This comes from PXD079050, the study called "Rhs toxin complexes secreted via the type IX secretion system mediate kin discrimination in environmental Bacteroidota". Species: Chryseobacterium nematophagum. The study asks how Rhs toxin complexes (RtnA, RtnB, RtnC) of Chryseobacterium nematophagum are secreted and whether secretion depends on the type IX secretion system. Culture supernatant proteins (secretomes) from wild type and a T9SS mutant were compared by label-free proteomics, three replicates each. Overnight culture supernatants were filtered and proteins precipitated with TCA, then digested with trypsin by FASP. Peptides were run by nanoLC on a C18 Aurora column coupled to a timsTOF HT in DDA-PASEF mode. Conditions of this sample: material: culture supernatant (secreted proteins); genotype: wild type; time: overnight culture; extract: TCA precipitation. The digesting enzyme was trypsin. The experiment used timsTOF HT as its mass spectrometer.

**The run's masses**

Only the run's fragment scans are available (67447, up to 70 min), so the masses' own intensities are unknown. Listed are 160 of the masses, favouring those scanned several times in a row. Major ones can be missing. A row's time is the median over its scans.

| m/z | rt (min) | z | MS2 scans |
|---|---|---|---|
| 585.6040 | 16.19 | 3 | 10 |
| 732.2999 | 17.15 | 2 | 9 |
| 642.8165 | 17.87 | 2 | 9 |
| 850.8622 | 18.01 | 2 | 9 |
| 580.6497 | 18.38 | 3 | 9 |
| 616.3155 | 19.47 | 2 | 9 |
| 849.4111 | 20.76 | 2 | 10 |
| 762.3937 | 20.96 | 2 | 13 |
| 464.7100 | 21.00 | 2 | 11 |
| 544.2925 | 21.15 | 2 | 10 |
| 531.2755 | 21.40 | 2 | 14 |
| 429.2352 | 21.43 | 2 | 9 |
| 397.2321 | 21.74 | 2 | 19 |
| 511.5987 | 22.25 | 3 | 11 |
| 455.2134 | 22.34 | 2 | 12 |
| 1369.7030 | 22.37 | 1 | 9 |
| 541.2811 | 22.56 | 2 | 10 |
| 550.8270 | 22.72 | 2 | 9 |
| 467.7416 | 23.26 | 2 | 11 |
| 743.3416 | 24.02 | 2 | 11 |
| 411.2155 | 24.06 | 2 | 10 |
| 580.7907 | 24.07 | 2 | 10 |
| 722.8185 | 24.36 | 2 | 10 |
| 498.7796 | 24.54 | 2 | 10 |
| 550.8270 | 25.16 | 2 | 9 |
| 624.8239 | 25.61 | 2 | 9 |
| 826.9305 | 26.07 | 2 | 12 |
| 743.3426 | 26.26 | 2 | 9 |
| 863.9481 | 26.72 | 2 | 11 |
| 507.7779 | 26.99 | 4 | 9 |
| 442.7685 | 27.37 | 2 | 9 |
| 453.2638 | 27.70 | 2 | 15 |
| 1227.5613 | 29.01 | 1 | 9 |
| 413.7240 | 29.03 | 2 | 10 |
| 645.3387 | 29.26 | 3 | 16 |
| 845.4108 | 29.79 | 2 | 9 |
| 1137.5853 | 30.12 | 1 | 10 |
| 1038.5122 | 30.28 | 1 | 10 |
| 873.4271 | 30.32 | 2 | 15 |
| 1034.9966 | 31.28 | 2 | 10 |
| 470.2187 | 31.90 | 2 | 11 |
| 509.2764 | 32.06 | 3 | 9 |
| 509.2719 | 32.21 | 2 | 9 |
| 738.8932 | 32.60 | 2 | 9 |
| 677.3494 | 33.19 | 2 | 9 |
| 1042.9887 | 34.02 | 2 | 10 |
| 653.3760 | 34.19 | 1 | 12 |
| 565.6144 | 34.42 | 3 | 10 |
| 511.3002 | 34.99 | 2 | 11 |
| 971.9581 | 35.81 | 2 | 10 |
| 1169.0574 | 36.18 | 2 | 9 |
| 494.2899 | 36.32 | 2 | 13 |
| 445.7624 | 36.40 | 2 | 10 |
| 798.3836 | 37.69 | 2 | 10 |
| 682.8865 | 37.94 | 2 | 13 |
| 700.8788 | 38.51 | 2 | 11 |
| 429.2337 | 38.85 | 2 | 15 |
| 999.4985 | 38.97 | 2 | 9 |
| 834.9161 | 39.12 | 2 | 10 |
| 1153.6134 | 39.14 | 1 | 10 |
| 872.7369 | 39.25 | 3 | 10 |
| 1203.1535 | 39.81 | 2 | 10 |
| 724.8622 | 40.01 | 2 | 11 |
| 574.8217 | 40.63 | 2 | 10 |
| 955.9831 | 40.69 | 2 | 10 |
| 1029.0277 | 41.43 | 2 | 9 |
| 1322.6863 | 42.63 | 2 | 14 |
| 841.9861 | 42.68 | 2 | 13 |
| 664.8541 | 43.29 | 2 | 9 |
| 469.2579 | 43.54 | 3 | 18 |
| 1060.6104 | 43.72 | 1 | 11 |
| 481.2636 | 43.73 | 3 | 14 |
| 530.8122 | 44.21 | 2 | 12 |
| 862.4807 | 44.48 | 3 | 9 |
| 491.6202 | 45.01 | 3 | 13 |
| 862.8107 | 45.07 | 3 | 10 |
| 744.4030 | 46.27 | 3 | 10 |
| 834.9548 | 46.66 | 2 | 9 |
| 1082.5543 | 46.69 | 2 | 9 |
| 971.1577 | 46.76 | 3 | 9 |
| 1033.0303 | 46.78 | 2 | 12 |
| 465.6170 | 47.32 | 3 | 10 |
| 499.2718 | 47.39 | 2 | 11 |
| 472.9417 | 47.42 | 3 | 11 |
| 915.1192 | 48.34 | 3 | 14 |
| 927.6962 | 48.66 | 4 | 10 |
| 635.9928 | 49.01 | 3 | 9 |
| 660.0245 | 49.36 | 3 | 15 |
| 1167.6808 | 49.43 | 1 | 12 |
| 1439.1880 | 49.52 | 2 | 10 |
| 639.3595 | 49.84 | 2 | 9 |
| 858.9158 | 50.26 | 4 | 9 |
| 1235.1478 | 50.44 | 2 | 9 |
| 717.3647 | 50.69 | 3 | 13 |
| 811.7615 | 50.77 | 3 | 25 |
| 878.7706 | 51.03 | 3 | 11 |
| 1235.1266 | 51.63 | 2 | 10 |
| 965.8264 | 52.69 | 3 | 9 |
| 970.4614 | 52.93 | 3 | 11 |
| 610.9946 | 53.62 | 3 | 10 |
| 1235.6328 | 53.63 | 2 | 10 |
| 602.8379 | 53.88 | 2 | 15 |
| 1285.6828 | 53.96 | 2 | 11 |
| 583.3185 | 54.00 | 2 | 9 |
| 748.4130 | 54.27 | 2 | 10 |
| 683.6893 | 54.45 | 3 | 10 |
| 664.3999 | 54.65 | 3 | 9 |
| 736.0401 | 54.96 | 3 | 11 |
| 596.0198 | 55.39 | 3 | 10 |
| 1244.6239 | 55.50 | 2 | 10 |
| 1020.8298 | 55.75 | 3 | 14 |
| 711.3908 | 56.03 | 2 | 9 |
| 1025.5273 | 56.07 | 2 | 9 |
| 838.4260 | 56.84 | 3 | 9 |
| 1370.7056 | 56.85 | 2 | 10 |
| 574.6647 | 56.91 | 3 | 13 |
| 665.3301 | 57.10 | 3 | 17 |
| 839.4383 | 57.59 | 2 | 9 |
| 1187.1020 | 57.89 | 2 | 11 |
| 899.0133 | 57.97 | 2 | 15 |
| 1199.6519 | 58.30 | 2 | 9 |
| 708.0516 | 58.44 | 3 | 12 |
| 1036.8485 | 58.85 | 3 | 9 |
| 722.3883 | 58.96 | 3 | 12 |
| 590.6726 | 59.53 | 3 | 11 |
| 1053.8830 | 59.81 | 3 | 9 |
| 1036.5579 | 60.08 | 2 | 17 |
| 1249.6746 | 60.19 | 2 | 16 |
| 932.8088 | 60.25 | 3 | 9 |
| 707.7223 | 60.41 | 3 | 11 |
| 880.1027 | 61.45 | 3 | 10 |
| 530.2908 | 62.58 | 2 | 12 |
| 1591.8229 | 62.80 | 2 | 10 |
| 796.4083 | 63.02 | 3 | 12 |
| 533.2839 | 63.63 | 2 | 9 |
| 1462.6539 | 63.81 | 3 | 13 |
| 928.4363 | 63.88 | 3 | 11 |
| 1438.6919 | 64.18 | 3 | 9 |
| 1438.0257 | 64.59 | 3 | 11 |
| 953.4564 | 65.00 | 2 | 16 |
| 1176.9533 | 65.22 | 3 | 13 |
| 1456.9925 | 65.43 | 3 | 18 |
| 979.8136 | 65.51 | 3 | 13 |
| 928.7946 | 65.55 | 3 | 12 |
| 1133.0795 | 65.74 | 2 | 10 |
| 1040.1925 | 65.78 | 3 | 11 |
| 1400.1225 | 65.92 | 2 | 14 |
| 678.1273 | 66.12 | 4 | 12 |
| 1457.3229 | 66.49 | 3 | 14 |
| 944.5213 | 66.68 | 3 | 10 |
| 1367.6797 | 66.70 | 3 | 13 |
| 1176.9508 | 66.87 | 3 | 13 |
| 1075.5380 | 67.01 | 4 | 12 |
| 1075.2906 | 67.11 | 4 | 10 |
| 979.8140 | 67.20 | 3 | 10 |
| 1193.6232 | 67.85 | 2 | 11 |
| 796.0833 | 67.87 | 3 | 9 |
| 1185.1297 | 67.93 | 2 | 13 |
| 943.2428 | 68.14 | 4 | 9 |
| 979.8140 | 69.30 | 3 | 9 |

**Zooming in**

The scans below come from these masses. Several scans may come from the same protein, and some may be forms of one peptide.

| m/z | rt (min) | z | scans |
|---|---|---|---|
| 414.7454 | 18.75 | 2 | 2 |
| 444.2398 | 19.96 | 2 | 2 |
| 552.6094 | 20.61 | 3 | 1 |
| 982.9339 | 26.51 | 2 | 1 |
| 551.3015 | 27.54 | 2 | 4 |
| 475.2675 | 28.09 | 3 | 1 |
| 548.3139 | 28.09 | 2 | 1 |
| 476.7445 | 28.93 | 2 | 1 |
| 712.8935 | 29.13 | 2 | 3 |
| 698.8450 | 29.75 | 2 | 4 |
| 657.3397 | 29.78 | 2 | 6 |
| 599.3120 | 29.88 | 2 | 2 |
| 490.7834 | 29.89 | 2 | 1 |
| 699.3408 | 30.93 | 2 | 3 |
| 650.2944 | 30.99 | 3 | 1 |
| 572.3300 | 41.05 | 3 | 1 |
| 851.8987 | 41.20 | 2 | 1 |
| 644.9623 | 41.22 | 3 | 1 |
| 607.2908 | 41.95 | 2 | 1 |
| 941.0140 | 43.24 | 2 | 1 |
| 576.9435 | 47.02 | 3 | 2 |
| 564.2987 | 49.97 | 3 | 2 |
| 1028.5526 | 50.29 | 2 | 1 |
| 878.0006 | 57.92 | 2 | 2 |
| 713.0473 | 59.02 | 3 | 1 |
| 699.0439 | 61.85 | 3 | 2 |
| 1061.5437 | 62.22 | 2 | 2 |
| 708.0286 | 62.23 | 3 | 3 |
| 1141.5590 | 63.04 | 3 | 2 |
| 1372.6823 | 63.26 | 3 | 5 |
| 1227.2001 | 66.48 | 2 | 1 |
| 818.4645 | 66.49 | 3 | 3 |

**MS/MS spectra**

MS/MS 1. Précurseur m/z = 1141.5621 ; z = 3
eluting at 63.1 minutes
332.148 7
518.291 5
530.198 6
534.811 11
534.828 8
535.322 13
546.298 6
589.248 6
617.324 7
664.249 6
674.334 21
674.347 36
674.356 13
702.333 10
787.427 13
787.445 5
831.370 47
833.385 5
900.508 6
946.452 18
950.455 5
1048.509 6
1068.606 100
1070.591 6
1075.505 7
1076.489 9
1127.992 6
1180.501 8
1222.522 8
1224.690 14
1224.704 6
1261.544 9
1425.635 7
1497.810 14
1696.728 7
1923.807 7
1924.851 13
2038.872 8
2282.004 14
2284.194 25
Peak labels: -
Rank 1: no reliable match
Part of the spectrum fits: MIPC[Carbamidomethyl]SLMLEGEYGQSDIC[Carbamidomethyl]LGVPAIIGANGVEK (3+, m/z 1141.23): 589.248: b5; 617.324: y6; 674.347: y7; 702.333: b6; 787.427: y8; 946.452: b8; 1068.606: y11; 1075.505: b9; 1224.690: y13; 1497.810: y15; 1696.728: b15; 1924.851: b17

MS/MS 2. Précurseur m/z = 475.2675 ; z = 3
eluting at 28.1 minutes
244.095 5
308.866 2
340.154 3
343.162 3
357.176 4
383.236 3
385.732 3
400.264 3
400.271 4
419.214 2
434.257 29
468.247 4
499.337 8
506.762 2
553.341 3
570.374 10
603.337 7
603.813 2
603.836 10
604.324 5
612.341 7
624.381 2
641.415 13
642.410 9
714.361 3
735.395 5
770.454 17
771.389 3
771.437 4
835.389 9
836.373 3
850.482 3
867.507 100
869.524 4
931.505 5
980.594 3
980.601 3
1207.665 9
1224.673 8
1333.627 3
Peak labels: 867.507: y8; 434.257: y8++; 770.454: y7; 641.415: y6; 570.374: y5; 603.836: y11-NH3++; 499.337: y4; 603.337: y11-H2O++; 612.341: y11++; 244.095: QD internal; 468.247: PEAAV internal; 357.176: QDI internal; 400.264: y3; 850.482: y8-NH3; 553.341: y5-NH3; 343.162: VQD internal; 980.594: y9; 385.732: y7++; 624.381: y6-NH3
Rank 1: TVQDIPEAAVKPR
Conf.: 0.99
Source protein: Gliding motility lipoprotein GldK (gldK, A0A3M7L8S6)

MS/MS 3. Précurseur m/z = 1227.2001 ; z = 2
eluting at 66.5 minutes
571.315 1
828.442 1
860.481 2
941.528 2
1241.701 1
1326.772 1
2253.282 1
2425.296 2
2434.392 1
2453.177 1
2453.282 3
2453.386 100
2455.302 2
Peak labels: 2453.386: prec; 941.528: b8; 828.442: b7; 571.315: b5; 1326.772: y13
Rank 1: TQEVLKELSVIPNVIEASVISGK
Conf.: 0.60
Not ruled out: something unlisted (0.40)
Source protein: AsnC family transcriptional regulator (D1631_15395, A0A3M7TJD9), if the peptide is right

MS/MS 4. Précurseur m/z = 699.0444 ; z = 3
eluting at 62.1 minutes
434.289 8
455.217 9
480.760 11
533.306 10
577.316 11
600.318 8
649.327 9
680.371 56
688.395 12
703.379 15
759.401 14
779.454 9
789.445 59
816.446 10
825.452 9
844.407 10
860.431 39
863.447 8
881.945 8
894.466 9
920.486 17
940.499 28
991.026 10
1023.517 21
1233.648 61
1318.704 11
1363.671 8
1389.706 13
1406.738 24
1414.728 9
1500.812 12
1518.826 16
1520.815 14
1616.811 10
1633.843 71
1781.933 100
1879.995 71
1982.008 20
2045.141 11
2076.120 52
Peak labels: -
Rank 1: none found
Part of the spectrum fits: LTVFDISGKNVMTQNVTVK (3+, m/z 698.71): 688.395: y6; 789.445: y7; 920.486: y8; 1406.738: b13; 1518.826: y14; 1879.995: y17

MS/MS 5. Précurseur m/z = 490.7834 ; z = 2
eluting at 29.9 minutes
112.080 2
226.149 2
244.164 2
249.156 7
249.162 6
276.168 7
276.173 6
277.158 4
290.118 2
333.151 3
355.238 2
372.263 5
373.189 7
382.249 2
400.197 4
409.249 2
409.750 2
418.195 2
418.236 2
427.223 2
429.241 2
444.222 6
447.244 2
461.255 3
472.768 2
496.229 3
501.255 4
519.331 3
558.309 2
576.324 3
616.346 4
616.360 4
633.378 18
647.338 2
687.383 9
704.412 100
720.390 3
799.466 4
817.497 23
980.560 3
Peak labels: 704.412: y6; 817.497: y7; 633.378: y5; 687.383: y6-NH3; 444.222: b4-H2O; 249.162: a2; 276.173: FK internal; 372.263: y3; 277.158: b2; 616.346: y5-NH3; 519.331: y4; 980.560: prec; 461.255: ANFK internal; 409.249: y7++; 355.238: y3-NH3; 244.164: y2
Rank 1: YLANFKPK
Conf.: 0.99
Source protein: Gliding motility lipoprotein GldK (gldK, A0A3M7L8S6)

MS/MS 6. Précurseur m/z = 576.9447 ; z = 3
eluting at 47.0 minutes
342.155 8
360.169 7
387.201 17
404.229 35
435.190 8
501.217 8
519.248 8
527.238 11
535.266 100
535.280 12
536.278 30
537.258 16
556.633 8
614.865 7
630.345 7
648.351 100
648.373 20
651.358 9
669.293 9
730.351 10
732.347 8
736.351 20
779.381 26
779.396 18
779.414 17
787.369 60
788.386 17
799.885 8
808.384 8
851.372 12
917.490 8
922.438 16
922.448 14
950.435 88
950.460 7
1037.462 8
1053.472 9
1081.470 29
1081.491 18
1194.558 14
Peak labels: 535.266: y5; 648.351: y6; 950.435: b9; 787.369: b8; 404.229: y4; 1081.470: b10; 779.396: y7; 387.201: y4-NH3; 922.438: a9; 1194.558: b11; 730.351: b7; 435.190: DVGY internal; 630.345: y6-H2O
Rank 1: GGSWKDVGYMLMTGAR
Conf.: 0.90
Source protein: Gliding motility lipoprotein GldK (gldK, A0A3M7L8S6)

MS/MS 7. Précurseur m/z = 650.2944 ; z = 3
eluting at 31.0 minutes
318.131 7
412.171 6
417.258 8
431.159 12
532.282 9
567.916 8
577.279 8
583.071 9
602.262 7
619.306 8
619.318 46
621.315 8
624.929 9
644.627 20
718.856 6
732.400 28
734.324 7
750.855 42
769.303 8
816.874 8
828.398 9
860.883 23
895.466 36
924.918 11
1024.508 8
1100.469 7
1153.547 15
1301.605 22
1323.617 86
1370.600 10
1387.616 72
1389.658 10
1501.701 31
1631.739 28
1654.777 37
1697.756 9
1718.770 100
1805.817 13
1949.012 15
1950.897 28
Peak labels: 1718.770: y14; 1323.617: y11-CH4SO; 1387.616: y11; 619.318: y5; 750.855: y12++; 1654.777: y14-CH4SO; 895.466: y7; 732.400: y6; 1631.739: y13; 644.627: prec-NH3+++; 1153.547: y9; 431.159: b4-H2O; 1370.600: y11-NH3; 532.282: y4; 577.279: y9++; 1024.508: y8; 417.258: y3; 318.131: b3; 718.856: y12-CH4SO++
Rank 1: TESMISM[Oxidation]EEYLSDKNR
Conf.: 0.99
Source protein: AsnC family transcriptional regulator (D1631_15395, A0A3M7TJD9)

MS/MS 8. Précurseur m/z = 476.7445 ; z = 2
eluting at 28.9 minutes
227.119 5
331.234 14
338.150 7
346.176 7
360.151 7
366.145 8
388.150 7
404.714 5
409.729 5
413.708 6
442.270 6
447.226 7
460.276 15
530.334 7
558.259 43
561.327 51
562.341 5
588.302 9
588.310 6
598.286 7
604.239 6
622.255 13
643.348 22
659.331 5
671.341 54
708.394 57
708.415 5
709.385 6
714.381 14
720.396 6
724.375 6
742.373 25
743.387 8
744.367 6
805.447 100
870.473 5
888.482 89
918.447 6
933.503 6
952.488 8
Peak labels: 805.447: y7; 708.394: y6; 671.341: b6-CH4SO; 561.327: y5; 558.259: b5-CH4SO; 742.373: b7-CH4SO; 460.276: y4; 331.234: y3; 622.255: b5; 588.302: PFTEI internal; 952.488: prec; 346.176: PFT internal; 442.270: y4-H2O; 604.239: b5-H2O
Rank 1: M[Oxidation]PFTEIAK
Conf.: 0.99
Source protein: AsnC family transcriptional regulator (D1631_15395, A0A3M7TJD9)

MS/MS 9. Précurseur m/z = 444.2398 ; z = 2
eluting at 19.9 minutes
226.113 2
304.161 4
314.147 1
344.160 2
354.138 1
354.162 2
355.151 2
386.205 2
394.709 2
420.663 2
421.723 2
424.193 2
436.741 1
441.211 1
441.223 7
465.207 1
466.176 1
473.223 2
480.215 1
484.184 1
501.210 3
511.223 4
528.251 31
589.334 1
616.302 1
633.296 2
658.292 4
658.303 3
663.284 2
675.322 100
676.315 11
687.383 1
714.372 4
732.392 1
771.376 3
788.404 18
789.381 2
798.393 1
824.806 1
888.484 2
Peak labels: 675.322: y5; 528.251: y4; 788.404: y6; 441.223: y3; 304.161: y2; 658.292: y5-NH3; 511.223: y4-NH3; 501.210: FSHE internal; 771.376: y6-NH3; 394.709: y6++; 424.193: y3-NH3; 354.138: SHE internal
Rank 1: VIFSHER
Conf.: 0.99
Source protein: asparagine synthase (glutamine-hydrolyzing) (D1632_15275, A0A3M7L844)

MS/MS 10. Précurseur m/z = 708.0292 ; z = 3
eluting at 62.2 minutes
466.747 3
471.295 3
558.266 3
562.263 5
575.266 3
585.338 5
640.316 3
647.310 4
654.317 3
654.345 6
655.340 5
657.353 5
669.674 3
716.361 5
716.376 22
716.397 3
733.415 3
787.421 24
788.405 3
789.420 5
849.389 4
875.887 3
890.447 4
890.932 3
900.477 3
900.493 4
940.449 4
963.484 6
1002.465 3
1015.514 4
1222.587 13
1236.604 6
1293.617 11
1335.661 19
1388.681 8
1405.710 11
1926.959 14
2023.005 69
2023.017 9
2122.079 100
Peak labels: 2122.079: prec; 2023.005: y17; 787.421: y7; 716.376: y6; 1335.661: b11; 1222.587: b10; 1293.617: y11; 1388.681: b12-H2O; 963.484: y16++; 585.338: y5; 1015.514: y9; 900.493: y8; 647.310: y11++; 471.295: y4
Rank 1: VPFLDKEFMDIAMNLNPK
Conf.: 0.99
Source protein: asparagine synthase (glutamine-hydrolyzing) (D1632_15275, A0A3M7L844)

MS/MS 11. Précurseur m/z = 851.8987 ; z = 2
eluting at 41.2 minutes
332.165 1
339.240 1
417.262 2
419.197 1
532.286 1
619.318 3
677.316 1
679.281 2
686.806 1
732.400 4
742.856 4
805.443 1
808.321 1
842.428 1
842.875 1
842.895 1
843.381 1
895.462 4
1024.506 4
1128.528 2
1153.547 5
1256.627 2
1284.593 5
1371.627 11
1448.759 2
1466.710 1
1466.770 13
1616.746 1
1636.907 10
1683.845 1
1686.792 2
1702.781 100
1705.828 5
Relative to scan 7, this peptide measures about 246.08 Da lighter. The peaks in common include that scan's y3, y4, y5, y6, y7, y8 and y9.
Peak labels: 1702.781: prec; 1371.627: y11; 1284.593: y10; 1153.547: y9; 1024.506: y8; 742.856: y12++; 895.462: y7; 732.400: y6; 619.318: y5; 679.281: b6; 417.262: y3; 808.321: b7; 419.197: b4; 843.381: prec-NH3++; 677.316: y11-H2O++; 842.895: prec-H2O++; 332.165: b3; 532.286: y4; 1466.710: y12-H2O
Rank 1: SMISMEEYLSDKNR
Conf.: 0.99
Source protein: AsnC family transcriptional regulator (D1631_15395, A0A3M7TJD9)

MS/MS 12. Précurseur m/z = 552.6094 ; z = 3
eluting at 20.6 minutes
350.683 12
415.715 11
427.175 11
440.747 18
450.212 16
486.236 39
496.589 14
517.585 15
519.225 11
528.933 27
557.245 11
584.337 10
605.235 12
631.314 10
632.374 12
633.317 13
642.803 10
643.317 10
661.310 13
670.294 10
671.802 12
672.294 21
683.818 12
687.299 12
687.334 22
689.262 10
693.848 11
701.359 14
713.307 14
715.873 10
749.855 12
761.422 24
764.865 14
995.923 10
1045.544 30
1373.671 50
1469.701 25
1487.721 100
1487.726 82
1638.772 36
Peak labels: 1487.726: y12; 1373.671: y11; 1045.544: y8; 528.933: y13+++; 1469.701: y12-H2O; 761.422: y6; 687.334: y11++; 632.374: y5; 643.317: y10-NH3++
Rank 1: APNAQEFHEETVRK
Conf.: 0.90
Source protein: asparagine synthase (glutamine-hydrolyzing) (D1632_15275, A0A3M7L844)

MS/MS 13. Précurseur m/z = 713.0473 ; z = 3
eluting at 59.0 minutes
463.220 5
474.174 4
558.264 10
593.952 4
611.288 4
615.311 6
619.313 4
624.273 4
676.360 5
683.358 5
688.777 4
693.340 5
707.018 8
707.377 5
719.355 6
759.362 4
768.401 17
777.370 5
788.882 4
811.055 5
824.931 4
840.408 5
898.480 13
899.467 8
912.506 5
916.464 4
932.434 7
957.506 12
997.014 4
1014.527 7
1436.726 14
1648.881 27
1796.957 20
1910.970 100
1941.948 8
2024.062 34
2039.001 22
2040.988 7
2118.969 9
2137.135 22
Peak labels: 1910.970: y16; 2024.062: y17; 1648.881: y14; 2137.135: prec; 768.401: y13++; 1436.726: y12; 898.480: y15++; 707.377: prec-NH3+++
Rank 1: ILDFLVENTRMPFTEIAK
Conf.: 0.90
Source protein: AsnC family transcriptional regulator (D1631_15395, A0A3M7TJD9)

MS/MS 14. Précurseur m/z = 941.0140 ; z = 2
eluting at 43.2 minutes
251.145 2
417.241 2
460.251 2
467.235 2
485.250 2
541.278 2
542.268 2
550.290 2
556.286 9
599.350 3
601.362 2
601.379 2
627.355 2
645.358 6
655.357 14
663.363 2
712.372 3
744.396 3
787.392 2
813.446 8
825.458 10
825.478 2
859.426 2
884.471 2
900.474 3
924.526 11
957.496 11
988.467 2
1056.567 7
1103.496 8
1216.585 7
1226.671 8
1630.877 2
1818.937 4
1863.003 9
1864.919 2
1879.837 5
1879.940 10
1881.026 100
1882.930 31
Peak labels: 1881.026: prec; 655.357: b6; 957.496: y10; 924.526: b9; 825.458: b8; 556.286: b5; 813.446: y8; 1226.671: y13; 1056.567: y11; 900.474: y9; 712.372: b7; 884.471: y18++; 467.235: b4-H2O; 601.362: y6; 663.363: y14++; 1630.877: y17; 627.355: a6; 417.241: y4; 485.250: b4
Rank 1: LHSFAVGLVGSPDLAAAQK
Conf.: 0.99
Source protein: asparagine synthase (glutamine-hydrolyzing) (D1632_15275, A0A3M7L844)
Looks chimeric with: TLAYTIIDEDGINGGGAAK (2+, m/z 939.97): 460.251: y6; 744.396: y9; 859.426: y10; 988.467: y11; 1103.496: y12

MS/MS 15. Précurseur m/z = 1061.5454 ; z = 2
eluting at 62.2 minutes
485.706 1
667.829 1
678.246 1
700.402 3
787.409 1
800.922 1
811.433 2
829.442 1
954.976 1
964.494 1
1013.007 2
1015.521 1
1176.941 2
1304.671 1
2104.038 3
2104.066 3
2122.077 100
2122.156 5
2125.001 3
Peak labels: 2122.077: prec; 700.402: b6; 811.433: b7-H2O; 1015.521: y9; 829.442: b7; 787.409: y7; 954.976: y16-NH3++
Rank 1: VPFLDKEFMDIAMNLNPK
Conf.: 0.60
Not ruled out: something unlisted (0.40)
Source protein: asparagine synthase (glutamine-hydrolyzing) (D1632_15275, A0A3M7L844), if the peptide is right

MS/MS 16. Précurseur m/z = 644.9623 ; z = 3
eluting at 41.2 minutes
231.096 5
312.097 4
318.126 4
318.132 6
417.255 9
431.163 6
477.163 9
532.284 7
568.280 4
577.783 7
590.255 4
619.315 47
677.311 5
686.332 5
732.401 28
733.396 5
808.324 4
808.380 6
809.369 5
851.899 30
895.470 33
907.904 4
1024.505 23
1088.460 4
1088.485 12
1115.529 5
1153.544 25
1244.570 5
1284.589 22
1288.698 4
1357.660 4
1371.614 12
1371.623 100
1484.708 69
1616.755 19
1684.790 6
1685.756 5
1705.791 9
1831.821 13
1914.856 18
Relative to scan 7, the neutral mass is about 16.00 Da lighter. The peaks in common include that scan's b3, y3, y4, y5, y6, y7, y8 and y9. Shifted by that mass: scan 7's y11 to 1371.623.
Peak labels: 1371.623: y11; 1484.708: y12; 619.315: y5; 895.470: y7; 851.899: y14++; 732.401: y6; 1153.544: y9; 1024.505: y8; 1284.589: y10; 1831.821: y15; 477.163: SMEE internal; 417.255: y3; 532.284: y4; 808.380: y13++; 318.132: b3; 431.163: b4-H2O; 1685.756: y14-NH3; 677.311: y11-H2O++; 231.096: b2; 568.280: y9-H2O++; 907.904: y15-NH3++
Rank 1: TESMISMEEYLSDKNR
Conf.: 0.99
Source protein: AsnC family transcriptional regulator (D1631_15395, A0A3M7TJD9)

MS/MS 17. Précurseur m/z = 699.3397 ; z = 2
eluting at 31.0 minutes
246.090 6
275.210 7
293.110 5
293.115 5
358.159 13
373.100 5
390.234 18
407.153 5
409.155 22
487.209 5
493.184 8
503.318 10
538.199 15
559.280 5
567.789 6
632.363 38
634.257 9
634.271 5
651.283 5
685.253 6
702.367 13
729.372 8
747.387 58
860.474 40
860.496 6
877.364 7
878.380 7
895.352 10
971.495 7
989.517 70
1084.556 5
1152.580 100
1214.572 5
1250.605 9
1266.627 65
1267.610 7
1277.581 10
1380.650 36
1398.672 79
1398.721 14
Peak labels: 1152.580: y9; 989.517: y8; 1266.627: y10; 747.387: y6; 860.474: y7; 632.363: y5; 409.155: b3; 390.234: y3; 538.199: b4; 358.159: Q[Deamidated]LD internal; 503.318: y4; 895.352: b7; 634.257: b5-NH3; 729.372: y6-H2O; 971.495: y8-H2O; 275.210: y2; 246.090: b2; 567.789: y9-H2O++; 293.115: YQ[Deamidated] internal; 651.283: b5
Rank 1: MNYQ[Deamidated]LDEIDKK
Conf.: 0.99
Source protein: AsnC family transcriptional regulator (D1631_15395, A0A3M7TJD9)

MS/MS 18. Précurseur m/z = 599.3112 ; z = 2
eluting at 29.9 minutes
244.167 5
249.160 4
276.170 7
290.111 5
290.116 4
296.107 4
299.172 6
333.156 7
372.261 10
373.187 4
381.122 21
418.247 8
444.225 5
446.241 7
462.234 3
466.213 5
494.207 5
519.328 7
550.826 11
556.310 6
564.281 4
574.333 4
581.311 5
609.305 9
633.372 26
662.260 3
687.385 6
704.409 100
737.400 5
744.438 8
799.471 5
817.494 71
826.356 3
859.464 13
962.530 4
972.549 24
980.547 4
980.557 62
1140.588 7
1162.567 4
Compared with scan 5, the neutral mass is about 217.06 Da heavier. The peaks in common include scan 5's y2, y3, y4, y5, y6 and y7. Moved by the same mass: scan 5's b2 to 494.207 (b4 here).
Peak labels: 704.409: y6; 817.494: y7; 980.557: y8; 633.372: y5; 381.122: b3; 372.261: y3; 446.241: LANF internal; 333.156: ANF internal; 519.328: y4; 276.170: FK internal; 1140.588: y9; 299.172: LAN internal; 687.385: y6-NH3; 494.207: b4; 244.167: y2; 466.213: a4; 662.260: b6-NH3; 826.356: b7; 462.234: YLAN internal
Rank 1: GC[Carbamidomethyl]YLANFKPK
Conf.: 0.99
Source protein: Gliding motility lipoprotein GldK (gldK, A0A3M7L8S6)

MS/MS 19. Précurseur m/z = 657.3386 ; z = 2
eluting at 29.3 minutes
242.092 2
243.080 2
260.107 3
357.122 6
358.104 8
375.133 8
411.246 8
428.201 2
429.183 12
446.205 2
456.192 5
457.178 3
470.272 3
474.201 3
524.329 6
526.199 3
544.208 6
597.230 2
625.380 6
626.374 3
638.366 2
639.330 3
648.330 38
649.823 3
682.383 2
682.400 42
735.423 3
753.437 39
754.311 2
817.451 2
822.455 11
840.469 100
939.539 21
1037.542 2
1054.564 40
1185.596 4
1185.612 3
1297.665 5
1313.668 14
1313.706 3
Peak labels: 840.469: y8; 682.400: y6; 1054.564: y10; 753.437: y7; 648.330: prec-H2O++; 939.539: y9; 1313.668: prec; 822.455: y8-H2O; 411.246: y3; 375.133: b3; 358.104: b3-NH3; 357.122: b3-H2O; 625.380: y5; 524.329: y4; 544.208: b5-NH3; 456.192: b4-H2O; 470.272: y9++; 474.201: b4; 1185.612: y11; 260.107: b2; 735.423: y7-H2O; 457.178: b4-NH3; 446.205: a4; 1037.542: y10-NH3; 243.080: b2-NH3
Rank 1: QMDVSAGTIHVR
Conf.: 0.99
Source protein: AsnC family transcriptional regulator (D1631_15395, A0A3M7TJD9)

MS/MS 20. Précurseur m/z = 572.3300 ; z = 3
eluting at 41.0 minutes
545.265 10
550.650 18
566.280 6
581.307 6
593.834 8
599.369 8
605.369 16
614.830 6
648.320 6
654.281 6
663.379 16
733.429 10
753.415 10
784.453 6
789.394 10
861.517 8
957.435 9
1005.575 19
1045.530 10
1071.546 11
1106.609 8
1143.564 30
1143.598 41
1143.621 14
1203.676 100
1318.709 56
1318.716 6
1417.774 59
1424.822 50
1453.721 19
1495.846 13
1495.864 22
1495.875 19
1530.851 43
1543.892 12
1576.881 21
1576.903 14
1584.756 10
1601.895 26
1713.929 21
Peak labels: 1203.676: y11; 1417.774: y13; 1318.709: y12; 1530.851: y14; 1601.895: y15; 1005.575: y9; 605.369: y5; 733.429: y6; 861.517: y7; 1106.609: y10; 593.834: y11-NH3++
Rank 1: LAIVDPTSGKQPLFTK
Conf.: 0.99
Source protein: asparagine synthase (glutamine-hydrolyzing) (D1632_15275, A0A3M7L844)

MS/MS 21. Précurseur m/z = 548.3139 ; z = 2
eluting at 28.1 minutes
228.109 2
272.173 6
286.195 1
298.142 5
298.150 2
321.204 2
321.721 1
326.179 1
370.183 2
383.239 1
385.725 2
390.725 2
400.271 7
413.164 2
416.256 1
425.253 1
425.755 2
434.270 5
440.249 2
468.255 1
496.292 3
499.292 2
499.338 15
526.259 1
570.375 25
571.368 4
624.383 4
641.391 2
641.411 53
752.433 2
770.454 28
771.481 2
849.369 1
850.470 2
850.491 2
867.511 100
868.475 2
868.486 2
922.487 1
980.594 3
Relative to scan 2, the neutral mass is about 328.17 Da lighter. Shared peaks include scan 2's y3, y4, y5, y6, y7, y7++, y8 and y9.
Peak labels: 867.511: y8; 641.411: y6; 770.454: y7; 570.375: y5; 499.338: y4; 400.271: y3; 272.173: y2; 298.142: PEA internal; 624.383: y6-NH3; 980.594: y9; 385.725: y7++; 321.204: y6++; 752.433: y7-H2O; 850.470: y8-NH3; 425.253: y8-H2O++; 383.239: y3-NH3; 526.259: b5
Rank 1: DIPEAAVKPR
Conf.: 0.99
Source protein: Gliding motility lipoprotein GldK (gldK, A0A3M7L8S6)

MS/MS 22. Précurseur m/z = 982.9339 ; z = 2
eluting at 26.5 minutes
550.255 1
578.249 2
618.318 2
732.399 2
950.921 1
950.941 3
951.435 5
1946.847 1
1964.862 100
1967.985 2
Peak labels: 1964.862: prec; 732.399: y6; 578.249: b5; 550.255: a5
Rank 1: TESM[Oxidation]ISM[Oxidation]EEYLSDKNR
Conf.: 0.60
Not ruled out: something unlisted (0.40)
Source protein: AsnC family transcriptional regulator (D1631_15395, A0A3M7TJD9), if the peptide is right

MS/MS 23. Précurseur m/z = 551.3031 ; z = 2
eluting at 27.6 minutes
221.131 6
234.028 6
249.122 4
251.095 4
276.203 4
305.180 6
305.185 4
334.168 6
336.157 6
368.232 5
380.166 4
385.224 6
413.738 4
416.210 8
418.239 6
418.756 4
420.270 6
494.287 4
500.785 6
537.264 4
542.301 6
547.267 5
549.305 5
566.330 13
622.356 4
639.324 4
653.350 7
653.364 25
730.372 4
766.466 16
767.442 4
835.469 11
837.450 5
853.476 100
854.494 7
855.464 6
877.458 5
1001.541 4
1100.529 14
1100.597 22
Peak labels: 853.476: y7; 653.364: y5; 566.330: y4; 835.469: y7-H2O; 221.131: a2; 418.239: y7-H2O++; 500.785: y8++; 336.157: b3; 542.301: prec-H2O++; 549.305: y4-NH3; 249.122: b2
Rank 1: TFSLSQYKK
Conf.: 0.99
Source protein: Uncharacterized protein (D1632_15290, A0A3M7L829)

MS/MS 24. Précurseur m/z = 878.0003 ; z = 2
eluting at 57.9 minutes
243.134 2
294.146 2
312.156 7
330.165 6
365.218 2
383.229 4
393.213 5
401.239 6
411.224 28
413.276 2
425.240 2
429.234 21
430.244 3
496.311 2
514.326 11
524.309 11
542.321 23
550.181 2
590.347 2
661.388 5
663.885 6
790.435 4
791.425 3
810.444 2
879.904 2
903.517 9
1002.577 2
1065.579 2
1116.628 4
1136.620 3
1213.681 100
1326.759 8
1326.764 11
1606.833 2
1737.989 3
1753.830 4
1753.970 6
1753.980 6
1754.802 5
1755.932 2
Peak labels: 1213.681: y12; 411.224: b4-H2O; 542.321: b5; 429.234: b4; 1326.764: y13; 514.326: a5; 524.309: b5-H2O; 903.517: y9; 312.156: b3-H2O; 663.885: y13++; 330.165: b3; 401.239: a4; 661.388: y7; 790.435: y8; 1116.628: y11; 1002.577: y10; 590.347: y6; 243.134: b2; 413.276: LSVI internal
Rank 1: ELSVIPNVIEASVISGK
Conf.: 0.99
Source protein: AsnC family transcriptional regulator (D1631_15395, A0A3M7TJD9)

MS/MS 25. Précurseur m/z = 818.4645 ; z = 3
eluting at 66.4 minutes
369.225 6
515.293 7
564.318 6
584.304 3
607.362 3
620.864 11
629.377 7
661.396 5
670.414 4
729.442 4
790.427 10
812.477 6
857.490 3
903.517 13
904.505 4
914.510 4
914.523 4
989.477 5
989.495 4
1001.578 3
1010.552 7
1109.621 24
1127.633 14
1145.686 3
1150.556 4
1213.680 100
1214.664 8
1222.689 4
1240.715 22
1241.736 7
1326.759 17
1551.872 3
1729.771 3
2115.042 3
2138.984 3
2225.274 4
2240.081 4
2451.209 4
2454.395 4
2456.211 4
Compared with scan 24, this peptide measures about 698.39 Da heavier. The peaks in common include scan 24's y7, y8, y9, y12 and y13. Shifted by that mass: scan 24's b4 to 1127.633 (b10 here), b5 to 1240.715 (b11 here).
Peak labels: 1213.680: y12; 1109.621: b10-H2O; 1240.715: b11; 1326.759: y13; 1127.633: b10; 903.517: y9; 620.864: b11++; 790.427: y8; 1010.552: b9-H2O; 564.318: b10++; 661.396: y7; 1222.689: b11-H2O
Rank 1: TQEVLKELSVIPNVIEASVISGK
Conf.: 0.60
Not ruled out: something unlisted (0.40)
Source protein: AsnC family transcriptional regulator (D1631_15395, A0A3M7TJD9), if the peptide is right

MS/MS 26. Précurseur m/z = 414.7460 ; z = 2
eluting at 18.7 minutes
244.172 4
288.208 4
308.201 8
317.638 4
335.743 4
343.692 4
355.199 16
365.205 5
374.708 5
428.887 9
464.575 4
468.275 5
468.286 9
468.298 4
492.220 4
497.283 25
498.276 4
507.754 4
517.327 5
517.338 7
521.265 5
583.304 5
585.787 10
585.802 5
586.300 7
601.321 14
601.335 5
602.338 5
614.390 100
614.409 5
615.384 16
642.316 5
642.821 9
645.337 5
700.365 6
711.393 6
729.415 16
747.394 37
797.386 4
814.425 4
Peak labels: 614.390: y5; 355.199: PEK internal; 729.415: y6; 517.338: y4; 711.393: y6-H2O; 365.205: y6++
Rank 1: VDPEKIK
Conf.: 0.80
Not ruled out: something unlisted (0.20)
Source protein: Uncharacterized protein (D1632_15290, A0A3M7L829), if the peptide is right

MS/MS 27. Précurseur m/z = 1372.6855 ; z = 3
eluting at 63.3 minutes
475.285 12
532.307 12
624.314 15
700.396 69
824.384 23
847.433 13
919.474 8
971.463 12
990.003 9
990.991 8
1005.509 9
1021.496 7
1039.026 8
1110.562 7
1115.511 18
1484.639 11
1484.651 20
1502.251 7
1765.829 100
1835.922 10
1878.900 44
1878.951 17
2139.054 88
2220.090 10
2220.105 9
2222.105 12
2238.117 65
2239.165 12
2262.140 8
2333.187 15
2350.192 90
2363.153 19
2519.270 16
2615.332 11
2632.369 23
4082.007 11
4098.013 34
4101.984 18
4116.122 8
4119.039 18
Peak labels: -
Rank 1: unassigned

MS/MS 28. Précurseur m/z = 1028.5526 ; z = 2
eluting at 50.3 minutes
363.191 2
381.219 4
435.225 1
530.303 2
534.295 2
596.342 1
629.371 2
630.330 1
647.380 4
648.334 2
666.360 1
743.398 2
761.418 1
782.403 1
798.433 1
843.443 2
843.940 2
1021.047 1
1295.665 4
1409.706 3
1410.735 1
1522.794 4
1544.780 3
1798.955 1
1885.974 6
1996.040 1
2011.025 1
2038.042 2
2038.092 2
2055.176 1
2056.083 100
Peak labels: 2056.083: prec; 1522.794: b12; 1295.665: b10; 647.380: y5; 1409.706: b11; 534.295: y4; 648.334: b10++; 761.418: y6
Rank 1: FIEEFEKKFPNIPVYR
Conf.: 0.60
Not ruled out: something unlisted (0.40)
Source protein: Putative pre-16S rRNA nuclease (ruvX, A0A3M7TFF3), if the peptide is right

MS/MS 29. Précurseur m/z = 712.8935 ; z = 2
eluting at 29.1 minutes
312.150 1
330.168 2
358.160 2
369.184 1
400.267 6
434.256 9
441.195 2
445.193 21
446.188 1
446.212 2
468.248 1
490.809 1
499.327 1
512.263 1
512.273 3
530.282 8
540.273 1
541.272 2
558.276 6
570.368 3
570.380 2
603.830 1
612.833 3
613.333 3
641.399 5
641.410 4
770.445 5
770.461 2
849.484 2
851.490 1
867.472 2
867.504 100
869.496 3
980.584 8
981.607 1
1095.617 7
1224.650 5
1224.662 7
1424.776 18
Compared with scan 2, the neutral mass is about 0.99 Da heavier. Recurring here: that scan's y3, y5, y6, y7, y8, y8++ and y9. Shifted by that mass, divided by the ion's charge: scan 2's y11++ to 612.833.
Peak labels: 867.504: y8; 445.193: b4; 1424.776: prec; 434.256: y8++; 530.282: a5; 980.584: y9; 1224.662: y11; 1095.617: y10; 400.267: y3; 558.276: b5; 770.445: y7; 641.410: y6; 613.333: y11++ isotope; 570.368: y5; 612.833: y11++; 330.168: b3; 358.160: Q[Deamidated]DI internal; 540.273: b5-H2O; 603.830: y11-H2O++; 468.248: PEAAV internal
Rank 1: TVQ[Deamidated]DIPEAAVKPR
Conf.: 0.99
Source protein: Gliding motility lipoprotein GldK (gldK, A0A3M7L8S6)

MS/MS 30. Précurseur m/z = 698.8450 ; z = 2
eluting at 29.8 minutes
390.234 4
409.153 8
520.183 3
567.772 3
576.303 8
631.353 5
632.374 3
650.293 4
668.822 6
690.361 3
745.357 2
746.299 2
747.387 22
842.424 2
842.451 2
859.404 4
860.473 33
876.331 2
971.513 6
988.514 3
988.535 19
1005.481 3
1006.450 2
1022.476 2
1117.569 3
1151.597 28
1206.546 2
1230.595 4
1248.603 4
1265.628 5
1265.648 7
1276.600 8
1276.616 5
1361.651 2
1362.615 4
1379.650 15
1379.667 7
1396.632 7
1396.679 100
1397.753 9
Against scan 17, this peptide measures about 0.99 Da lighter. Shared peaks include scan 17's b3, y3, y5, y6 and y7. Moved by the same mass: that scan's b5 to 650.293, y8 to 988.535, y9 to 1151.597, y10 to 1265.628.
Peak labels: 1396.679: prec; 860.473: y7; 1151.597: y9; 747.387: y6; 988.535: y8; 576.303: y9++; 409.153: b3; 971.513: y8-NH3; 1265.628: y10; 1248.603: y10-NH3; 650.293: b5; 390.234: y3; 520.183: b4-NH3; 632.374: y5; 842.451: y7-H2O
Rank 1: MNYQLDEIDKK
Conf.: 0.99
Source protein: AsnC family transcriptional regulator (D1631_15395, A0A3M7TJD9)

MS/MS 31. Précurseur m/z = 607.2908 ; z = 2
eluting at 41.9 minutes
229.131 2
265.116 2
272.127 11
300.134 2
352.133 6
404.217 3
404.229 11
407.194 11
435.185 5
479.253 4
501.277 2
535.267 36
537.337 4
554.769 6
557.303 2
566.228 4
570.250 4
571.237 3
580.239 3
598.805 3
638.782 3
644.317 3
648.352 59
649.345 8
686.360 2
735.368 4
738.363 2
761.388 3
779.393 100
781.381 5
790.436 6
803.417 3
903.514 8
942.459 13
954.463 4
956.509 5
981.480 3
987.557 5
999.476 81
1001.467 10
Compared with scan 6, this peptide measures about 515.25 Da lighter. The peaks in common include scan 6's y4, y5, y6 and y7. Shifted by that mass: scan 6's b8 to 272.127 (b3 here), b9 to 435.185 (b4 here), b10 to 566.228 (b5 here).
Peak labels: 779.393: y7; 999.476: y9; 648.352: y6; 535.267: y5; 942.459: y8; 404.229: y4; 407.194: a4; 272.127: b3; 352.133: GYM internal; 435.185: b4; 566.228: b5; 981.480: y9-H2O; 761.388: y7-H2O; 229.131: y2-NH3
Rank 1: DVGYMLMTGAR
Conf.: 0.99
Source protein: Gliding motility lipoprotein GldK (gldK, A0A3M7L8S6)

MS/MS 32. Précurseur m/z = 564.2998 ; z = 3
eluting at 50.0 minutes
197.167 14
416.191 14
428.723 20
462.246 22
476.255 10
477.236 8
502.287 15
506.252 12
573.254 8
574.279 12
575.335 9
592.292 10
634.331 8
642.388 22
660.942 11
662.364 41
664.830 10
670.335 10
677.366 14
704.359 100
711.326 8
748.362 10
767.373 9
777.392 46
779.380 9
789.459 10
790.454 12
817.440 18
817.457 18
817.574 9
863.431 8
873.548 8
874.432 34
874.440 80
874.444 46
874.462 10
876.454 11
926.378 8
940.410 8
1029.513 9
Peak labels: 704.359: b6; 874.440: y7; 777.392: y6; 662.364: y5; 462.246: y3; 428.723: y7-H2O++; 817.440: b7; 506.252: b9-H2O++; 476.255: b4; 575.335: y4; 1029.513: b9
Rank 1: KAFEDLLPDSITWR
Conf.: 0.99
Source protein: asparagine synthase (glutamine-hydrolyzing) (D1632_15275, A0A3M7L844)

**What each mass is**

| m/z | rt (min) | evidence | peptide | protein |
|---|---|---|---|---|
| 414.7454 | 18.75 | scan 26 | VDPEKIK (uncertain) | Uncharacterized protein (A0A3M7L829), if the peptide is right |
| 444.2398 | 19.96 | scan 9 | VIFSHER | asparagine synthase (glutamine-hydrolyzing) (A0A3M7L844) |
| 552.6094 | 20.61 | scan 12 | APNAQEFHEETVRK | asparagine synthase (glutamine-hydrolyzing) (A0A3M7L844) |
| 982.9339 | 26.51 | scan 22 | TESM[Oxidation]ISM[Oxidation]EEYLSDKNR (uncertain) | AsnC family transcriptional regulator (A0A3M7TJD9), if the peptide is right |
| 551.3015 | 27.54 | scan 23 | TFSLSQYKK | Uncharacterized protein (A0A3M7L829) |
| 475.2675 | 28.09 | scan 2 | TVQDIPEAAVKPR | gldK |
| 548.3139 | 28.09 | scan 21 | DIPEAAVKPR | gldK |
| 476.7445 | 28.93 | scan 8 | M[Oxidation]PFTEIAK | AsnC family transcriptional regulator (A0A3M7TJD9) |
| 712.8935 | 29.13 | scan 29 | TVQ[Deamidated]DIPEAAVKPR | gldK |
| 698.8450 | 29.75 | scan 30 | MNYQLDEIDKK | AsnC family transcriptional regulator (A0A3M7TJD9) |
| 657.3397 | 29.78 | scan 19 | QMDVSAGTIHVR | AsnC family transcriptional regulator (A0A3M7TJD9) |
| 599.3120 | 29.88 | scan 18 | GC[Carbamidomethyl]YLANFKPK | gldK |
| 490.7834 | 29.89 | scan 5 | YLANFKPK | gldK |
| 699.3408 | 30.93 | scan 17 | MNYQ[Deamidated]LDEIDKK | AsnC family transcriptional regulator (A0A3M7TJD9) |
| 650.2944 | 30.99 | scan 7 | TESMISM[Oxidation]EEYLSDKNR | AsnC family transcriptional regulator (A0A3M7TJD9) |
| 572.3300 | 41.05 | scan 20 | LAIVDPTSGKQPLFTK | asparagine synthase (glutamine-hydrolyzing) (A0A3M7L844) |
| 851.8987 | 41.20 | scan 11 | SMISMEEYLSDKNR | AsnC family transcriptional regulator (A0A3M7TJD9) |
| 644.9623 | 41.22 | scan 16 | TESMISMEEYLSDKNR | AsnC family transcriptional regulator (A0A3M7TJD9) |
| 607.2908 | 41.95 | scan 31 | DVGYMLMTGAR | gldK |
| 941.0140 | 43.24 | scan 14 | LHSFAVGLVGSPDLAAAQK | asparagine synthase (glutamine-hydrolyzing) (A0A3M7L844) |
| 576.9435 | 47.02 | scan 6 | GGSWKDVGYMLMTGAR | gldK |
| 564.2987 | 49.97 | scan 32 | KAFEDLLPDSITWR | asparagine synthase (glutamine-hydrolyzing) (A0A3M7L844) |
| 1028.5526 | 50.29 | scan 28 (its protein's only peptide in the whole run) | FIEEFEKKFPNIPVYR (uncertain) | ruvX, if the peptide is right (rests on one peptide) |
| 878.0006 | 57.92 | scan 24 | ELSVIPNVIEASVISGK | AsnC family transcriptional regulator (A0A3M7TJD9) |
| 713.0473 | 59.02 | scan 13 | ILDFLVENTRMPFTEIAK | AsnC family transcriptional regulator (A0A3M7TJD9) |
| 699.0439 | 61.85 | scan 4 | unknown | - |
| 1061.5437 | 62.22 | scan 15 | VPFLDKEFMDIAMNLNPK (uncertain) | asparagine synthase (glutamine-hydrolyzing) (A0A3M7L844), if the peptide is right |
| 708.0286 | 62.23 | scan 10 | VPFLDKEFMDIAMNLNPK | asparagine synthase (glutamine-hydrolyzing) (A0A3M7L844) |
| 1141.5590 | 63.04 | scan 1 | unknown | - |
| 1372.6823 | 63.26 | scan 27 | unknown | - |
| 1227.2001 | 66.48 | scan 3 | TQEVLKELSVIPNVIEASVISGK (uncertain) | AsnC family transcriptional regulator (A0A3M7TJD9), if the peptide is right |
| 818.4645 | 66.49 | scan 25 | TQEVLKELSVIPNVIEASVISGK (uncertain) | AsnC family transcriptional regulator (A0A3M7TJD9), if the peptide is right |

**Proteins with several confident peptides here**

- Scans 2, 5, 6, 18, 21, 29 and 31: 6 peptides of Gliding motility lipoprotein GldK (gldK, A0A3M7L8S6). These scans cover residues 344-353, 424-439 and 455-467 of its 471 residues.
- Scans 7, 8, 11, 13, 16, 17, 19, 24 and 30: 7 peptides of AsnC family transcriptional regulator (D1631_15395, A0A3M7TJD9). These scans cover residues 1-41, 87-103 and 134-149 of its 156 residues. Scans 3, 22 and 25 may belong here too.
- Scans 9, 10, 12, 14, 20 and 32: 6 peptides of asparagine synthase (glutamine-hydrolyzing) (D1632_15275, A0A3M7L844). These scans cover residues 44-66, 268-286, 364-377, 402-419 and 437-450 of its 555 residues. Scan 15 may belong here too.